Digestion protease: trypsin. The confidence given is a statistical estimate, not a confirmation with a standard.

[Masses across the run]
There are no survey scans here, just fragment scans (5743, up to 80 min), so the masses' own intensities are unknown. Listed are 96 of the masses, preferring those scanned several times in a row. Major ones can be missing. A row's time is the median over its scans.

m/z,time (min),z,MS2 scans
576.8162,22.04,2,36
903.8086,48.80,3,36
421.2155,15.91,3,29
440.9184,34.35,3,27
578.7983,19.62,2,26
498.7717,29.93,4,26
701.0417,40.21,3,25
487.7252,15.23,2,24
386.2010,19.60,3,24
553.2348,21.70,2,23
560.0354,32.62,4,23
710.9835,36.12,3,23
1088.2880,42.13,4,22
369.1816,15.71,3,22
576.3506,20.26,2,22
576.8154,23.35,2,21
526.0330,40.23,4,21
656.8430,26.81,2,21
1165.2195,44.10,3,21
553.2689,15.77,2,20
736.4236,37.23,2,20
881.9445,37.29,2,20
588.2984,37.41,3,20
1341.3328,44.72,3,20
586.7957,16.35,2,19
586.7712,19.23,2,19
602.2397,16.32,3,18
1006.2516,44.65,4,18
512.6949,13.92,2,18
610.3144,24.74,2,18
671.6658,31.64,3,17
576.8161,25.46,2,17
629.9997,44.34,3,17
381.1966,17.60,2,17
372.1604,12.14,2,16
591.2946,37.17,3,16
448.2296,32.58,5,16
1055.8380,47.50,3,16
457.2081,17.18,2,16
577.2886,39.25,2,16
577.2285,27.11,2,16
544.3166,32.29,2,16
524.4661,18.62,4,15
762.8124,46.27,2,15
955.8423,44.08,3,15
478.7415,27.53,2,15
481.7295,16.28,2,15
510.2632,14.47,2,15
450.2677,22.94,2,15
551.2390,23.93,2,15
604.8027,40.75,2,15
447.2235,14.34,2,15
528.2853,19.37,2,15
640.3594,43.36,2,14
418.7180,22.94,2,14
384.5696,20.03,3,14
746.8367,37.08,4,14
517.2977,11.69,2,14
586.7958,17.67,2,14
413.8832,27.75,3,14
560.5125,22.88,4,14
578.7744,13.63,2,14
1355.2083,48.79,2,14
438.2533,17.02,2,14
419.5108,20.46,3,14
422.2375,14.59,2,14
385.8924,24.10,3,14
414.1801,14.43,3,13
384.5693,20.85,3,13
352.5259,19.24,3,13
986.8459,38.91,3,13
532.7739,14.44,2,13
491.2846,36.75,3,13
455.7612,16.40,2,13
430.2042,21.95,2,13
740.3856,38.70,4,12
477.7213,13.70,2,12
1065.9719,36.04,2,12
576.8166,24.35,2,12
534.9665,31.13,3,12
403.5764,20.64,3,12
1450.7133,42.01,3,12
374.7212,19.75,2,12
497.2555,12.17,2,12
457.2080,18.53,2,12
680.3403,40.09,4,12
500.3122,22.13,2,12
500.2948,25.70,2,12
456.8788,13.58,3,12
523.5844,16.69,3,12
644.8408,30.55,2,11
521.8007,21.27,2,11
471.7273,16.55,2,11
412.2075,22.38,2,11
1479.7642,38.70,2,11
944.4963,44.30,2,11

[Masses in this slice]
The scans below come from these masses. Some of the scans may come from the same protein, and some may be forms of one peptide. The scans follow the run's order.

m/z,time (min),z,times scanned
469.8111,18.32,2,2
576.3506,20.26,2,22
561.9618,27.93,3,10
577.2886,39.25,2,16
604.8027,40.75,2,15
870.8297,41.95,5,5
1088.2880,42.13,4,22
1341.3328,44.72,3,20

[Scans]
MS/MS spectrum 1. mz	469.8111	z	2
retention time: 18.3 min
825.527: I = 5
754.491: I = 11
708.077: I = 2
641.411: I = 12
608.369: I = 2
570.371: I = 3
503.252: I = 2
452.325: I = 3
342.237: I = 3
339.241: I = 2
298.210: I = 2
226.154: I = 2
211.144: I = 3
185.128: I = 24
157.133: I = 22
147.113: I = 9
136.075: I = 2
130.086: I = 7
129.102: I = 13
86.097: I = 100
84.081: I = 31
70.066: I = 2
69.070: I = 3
Sequence: IALAARPVK (confident)
Ion assignments:
m/z 147.113: y1
m/z 570.371: y5
m/z 641.411: y6
m/z 754.491: y7
m/z 825.527: y8
m/z 185.128: b2
m/z 298.210: b3
m/z 129.102: y1-H2O
m/z 130.086: y1-NH3
m/z 157.133: a2
m/z 70.066: imm. P
m/z 84.081: imm. K-NH3
m/z 86.097: imm. L/I

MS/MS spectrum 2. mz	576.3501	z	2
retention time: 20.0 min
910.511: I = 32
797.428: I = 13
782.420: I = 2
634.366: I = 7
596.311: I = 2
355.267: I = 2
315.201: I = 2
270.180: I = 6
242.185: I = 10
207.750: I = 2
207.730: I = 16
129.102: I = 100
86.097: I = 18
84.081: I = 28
Sequence: IKLYYRPAK (confident)
Ion assignments:
m/z 315.201: y3
m/z 634.366: y5
m/z 797.428: y6
m/z 910.511: y7
m/z 242.185: b2
m/z 355.267: b3
m/z 129.102: y1-H2O
m/z 84.081: imm. K-NH3
m/z 86.097: imm. L/I

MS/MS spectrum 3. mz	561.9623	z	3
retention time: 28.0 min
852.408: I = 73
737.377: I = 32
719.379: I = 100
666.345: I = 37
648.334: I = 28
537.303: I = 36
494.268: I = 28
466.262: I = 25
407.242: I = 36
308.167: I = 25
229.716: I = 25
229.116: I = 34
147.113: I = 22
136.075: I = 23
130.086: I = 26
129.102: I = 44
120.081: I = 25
Sequence: AVHVSPGALDAEAYGVK (confident)
Ion assignments:
m/z 147.113: y1
m/z 466.262: y4
m/z 537.303: y5
m/z 666.345: y6
m/z 737.377: y7
m/z 852.408: y8
m/z 308.167: b3
m/z 407.242: b4
m/z 494.268: b5
m/z 648.334: b7
m/z 719.379: b8
m/z 129.102: y1-H2O
m/z 130.086: y1-NH3
m/z 229.116: internal LD
m/z 136.075: imm. Y

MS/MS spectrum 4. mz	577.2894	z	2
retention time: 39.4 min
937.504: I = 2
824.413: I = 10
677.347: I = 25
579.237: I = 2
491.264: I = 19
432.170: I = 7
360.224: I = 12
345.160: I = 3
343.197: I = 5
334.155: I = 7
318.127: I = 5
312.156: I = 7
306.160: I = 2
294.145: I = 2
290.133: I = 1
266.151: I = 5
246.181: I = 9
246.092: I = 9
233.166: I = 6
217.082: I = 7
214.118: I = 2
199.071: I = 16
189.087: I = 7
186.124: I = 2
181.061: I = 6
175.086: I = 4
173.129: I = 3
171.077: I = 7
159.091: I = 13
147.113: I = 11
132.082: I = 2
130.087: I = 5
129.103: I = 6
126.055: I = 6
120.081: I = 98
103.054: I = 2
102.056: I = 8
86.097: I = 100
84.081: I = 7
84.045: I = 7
Sequence: ESLFWMNVK (confident)
Ion assignments:
m/z 147.113: y1
m/z 246.181: y2
m/z 360.224: y3
m/z 491.264: y4
m/z 677.347: y5
m/z 824.413: y6
m/z 937.504: y7
m/z 217.082: b2
m/z 129.103: y1-H2O
m/z 130.087: y1-NH3
m/z 343.197: y3-NH3
m/z 199.071: b2-H2O
m/z 312.156: b3-H2O
m/z 102.056: a1
m/z 189.087: a2
m/z 186.124: internal NV-CO
m/z 214.118: internal NV
m/z 246.092: internal MN
m/z 290.133: internal WM-CO
m/z 306.160: internal FW-CO
m/z 318.127: internal WM
m/z 334.155: internal FW
m/z 345.160: internal MNV
m/z 432.170: internal WMN
m/z 579.237: internal FWMN
m/z 84.045: imm. E-H2O
m/z 84.081: imm. K-NH3
m/z 86.097: imm. L/I
m/z 120.081: imm. F
m/z 159.091: imm. W

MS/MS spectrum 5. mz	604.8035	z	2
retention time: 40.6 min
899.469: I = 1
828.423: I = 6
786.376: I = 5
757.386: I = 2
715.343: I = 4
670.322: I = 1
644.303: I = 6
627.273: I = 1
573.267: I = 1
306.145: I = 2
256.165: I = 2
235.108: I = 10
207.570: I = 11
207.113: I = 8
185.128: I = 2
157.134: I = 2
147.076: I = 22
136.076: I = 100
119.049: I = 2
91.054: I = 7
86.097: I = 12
Sequence: LAAQEMLAAYAG (confident)
Ion assignments:
m/z 147.076: y2
m/z 185.128: b2
m/z 256.165: b3
m/z 644.303: b6
m/z 757.386: b7
m/z 828.423: b8
m/z 899.469: b9
m/z 627.273: b6-NH3
m/z 157.134: a2
m/z 207.113: internal AY-CO
m/z 235.108: internal AY
m/z 306.145: internal AAY
m/z 86.097: imm. L/I
m/z 136.076: imm. Y

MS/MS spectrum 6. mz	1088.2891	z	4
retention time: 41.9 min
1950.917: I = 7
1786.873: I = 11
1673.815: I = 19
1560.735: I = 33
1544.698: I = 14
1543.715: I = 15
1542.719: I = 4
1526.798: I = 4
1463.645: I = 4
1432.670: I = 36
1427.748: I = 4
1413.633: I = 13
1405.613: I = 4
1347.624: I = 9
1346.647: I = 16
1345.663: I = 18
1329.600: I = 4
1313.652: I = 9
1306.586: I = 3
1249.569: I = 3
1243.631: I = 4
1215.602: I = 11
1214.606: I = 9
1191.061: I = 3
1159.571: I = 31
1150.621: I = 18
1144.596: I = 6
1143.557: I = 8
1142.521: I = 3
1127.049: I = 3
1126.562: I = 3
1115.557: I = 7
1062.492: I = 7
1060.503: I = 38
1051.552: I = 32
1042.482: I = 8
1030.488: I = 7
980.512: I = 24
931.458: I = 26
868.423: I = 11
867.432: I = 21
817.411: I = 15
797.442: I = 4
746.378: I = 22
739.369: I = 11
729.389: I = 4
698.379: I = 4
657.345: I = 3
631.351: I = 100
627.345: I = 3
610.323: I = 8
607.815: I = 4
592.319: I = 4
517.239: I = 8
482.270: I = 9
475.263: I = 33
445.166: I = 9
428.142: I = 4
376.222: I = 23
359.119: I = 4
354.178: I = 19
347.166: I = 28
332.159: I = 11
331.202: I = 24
Sequence: VIYPAGQKQEQLAVTNNDENSTYLIQSWVENADGVKDGR (probable)
Ion assignments:
m/z 347.166: y3
m/z 475.263: y4
m/z 631.351: y6
m/z 746.378: y7
m/z 817.411: y8
m/z 931.458: y9
m/z 1060.503: y10
m/z 354.178: y10+++
m/z 1159.571: y11
m/z 1345.663: y12
m/z 1432.670: y13
m/z 1560.735: y14
m/z 1673.815: y15
m/z 1786.873: y16
m/z 1126.562: y20++
m/z 1191.061: y21++
m/z 376.222: b3
m/z 729.389: b7
m/z 1042.482: y10-H2O
m/z 1542.719: y14-H2O
m/z 1543.715: y14-NH3
m/z 332.159: internal YPA
m/z 359.119: internal NDE
m/z 445.166: internal TNND
m/z 482.270: internal PAGQK

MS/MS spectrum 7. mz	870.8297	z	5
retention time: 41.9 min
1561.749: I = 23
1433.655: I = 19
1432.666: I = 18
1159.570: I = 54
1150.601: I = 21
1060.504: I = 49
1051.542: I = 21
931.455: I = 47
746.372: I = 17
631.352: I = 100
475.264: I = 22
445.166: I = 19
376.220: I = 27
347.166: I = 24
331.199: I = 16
Same neutral mass as scan 6, at another charge and at about the same time. Recurring here: scan 6's y3, y4, y6, y7, y9, y10, y11 and y13.
Sequence: VIYPAGQKQEQLAVTNNDENSTYLIQSWVENADGVKDGR (possible)
Ion assignments:
m/z 347.166: y3
m/z 475.264: y4
m/z 631.352: y6
m/z 746.372: y7
m/z 931.455: y9
m/z 1060.504: y10
m/z 1159.570: y11
m/z 1432.666: y13
m/z 376.220: b3
m/z 445.166: internal TNND

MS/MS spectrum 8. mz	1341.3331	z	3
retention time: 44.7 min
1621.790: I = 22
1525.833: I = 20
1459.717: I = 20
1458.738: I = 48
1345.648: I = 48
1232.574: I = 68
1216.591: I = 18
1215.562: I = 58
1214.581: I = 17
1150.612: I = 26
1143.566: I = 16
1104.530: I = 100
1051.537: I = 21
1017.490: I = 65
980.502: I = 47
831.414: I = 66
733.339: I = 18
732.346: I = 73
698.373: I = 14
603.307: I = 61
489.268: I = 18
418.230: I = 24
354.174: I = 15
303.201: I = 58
Relative to scan 6, the neutral mass is about 328.15 Da lighter. Moved by the same mass: scan 6's y6 to 303.201 (y3 here), y7 to 418.230 (y4 here), y8 to 489.268 (y5 here), y9 to 603.307 (y6 here), y10 to 732.346 (y7 here).
Sequence: VIYPAGQKQEQLAVTNNDENSTYLIQSWVENADGVK (probable)
Ion assignments:
m/z 303.201: y3
m/z 418.230: y4
m/z 489.268: y5
m/z 603.307: y6
m/z 732.346: y7
m/z 831.414: y8
m/z 1017.490: y9
m/z 1104.530: y10
m/z 1232.574: y11
m/z 1345.648: y12
m/z 1458.738: y13
m/z 1621.790: y14
m/z 1525.833: b14
m/z 1459.717: b26++
m/z 1214.581: y11-H2O
m/z 1215.562: y11-NH3
m/z 354.174: internal PAGQ

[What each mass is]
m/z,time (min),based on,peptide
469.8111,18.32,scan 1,IALAARPVK
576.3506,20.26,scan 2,IKLYYRPAK
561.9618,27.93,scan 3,AVHVSPGALDAEAYGVK
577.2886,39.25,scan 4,ESLFWMNVK
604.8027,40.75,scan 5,LAAQEMLAAYAG
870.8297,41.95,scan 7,VIYPAGQKQEQLAVTNNDENSTYLIQSWVENADGVKDGR (uncertain)
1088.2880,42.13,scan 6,VIYPAGQKQEQLAVTNNDENSTYLIQSWVENADGVKDGR
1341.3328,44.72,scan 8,VIYPAGQKQEQLAVTNNDENSTYLIQSWVENADGVK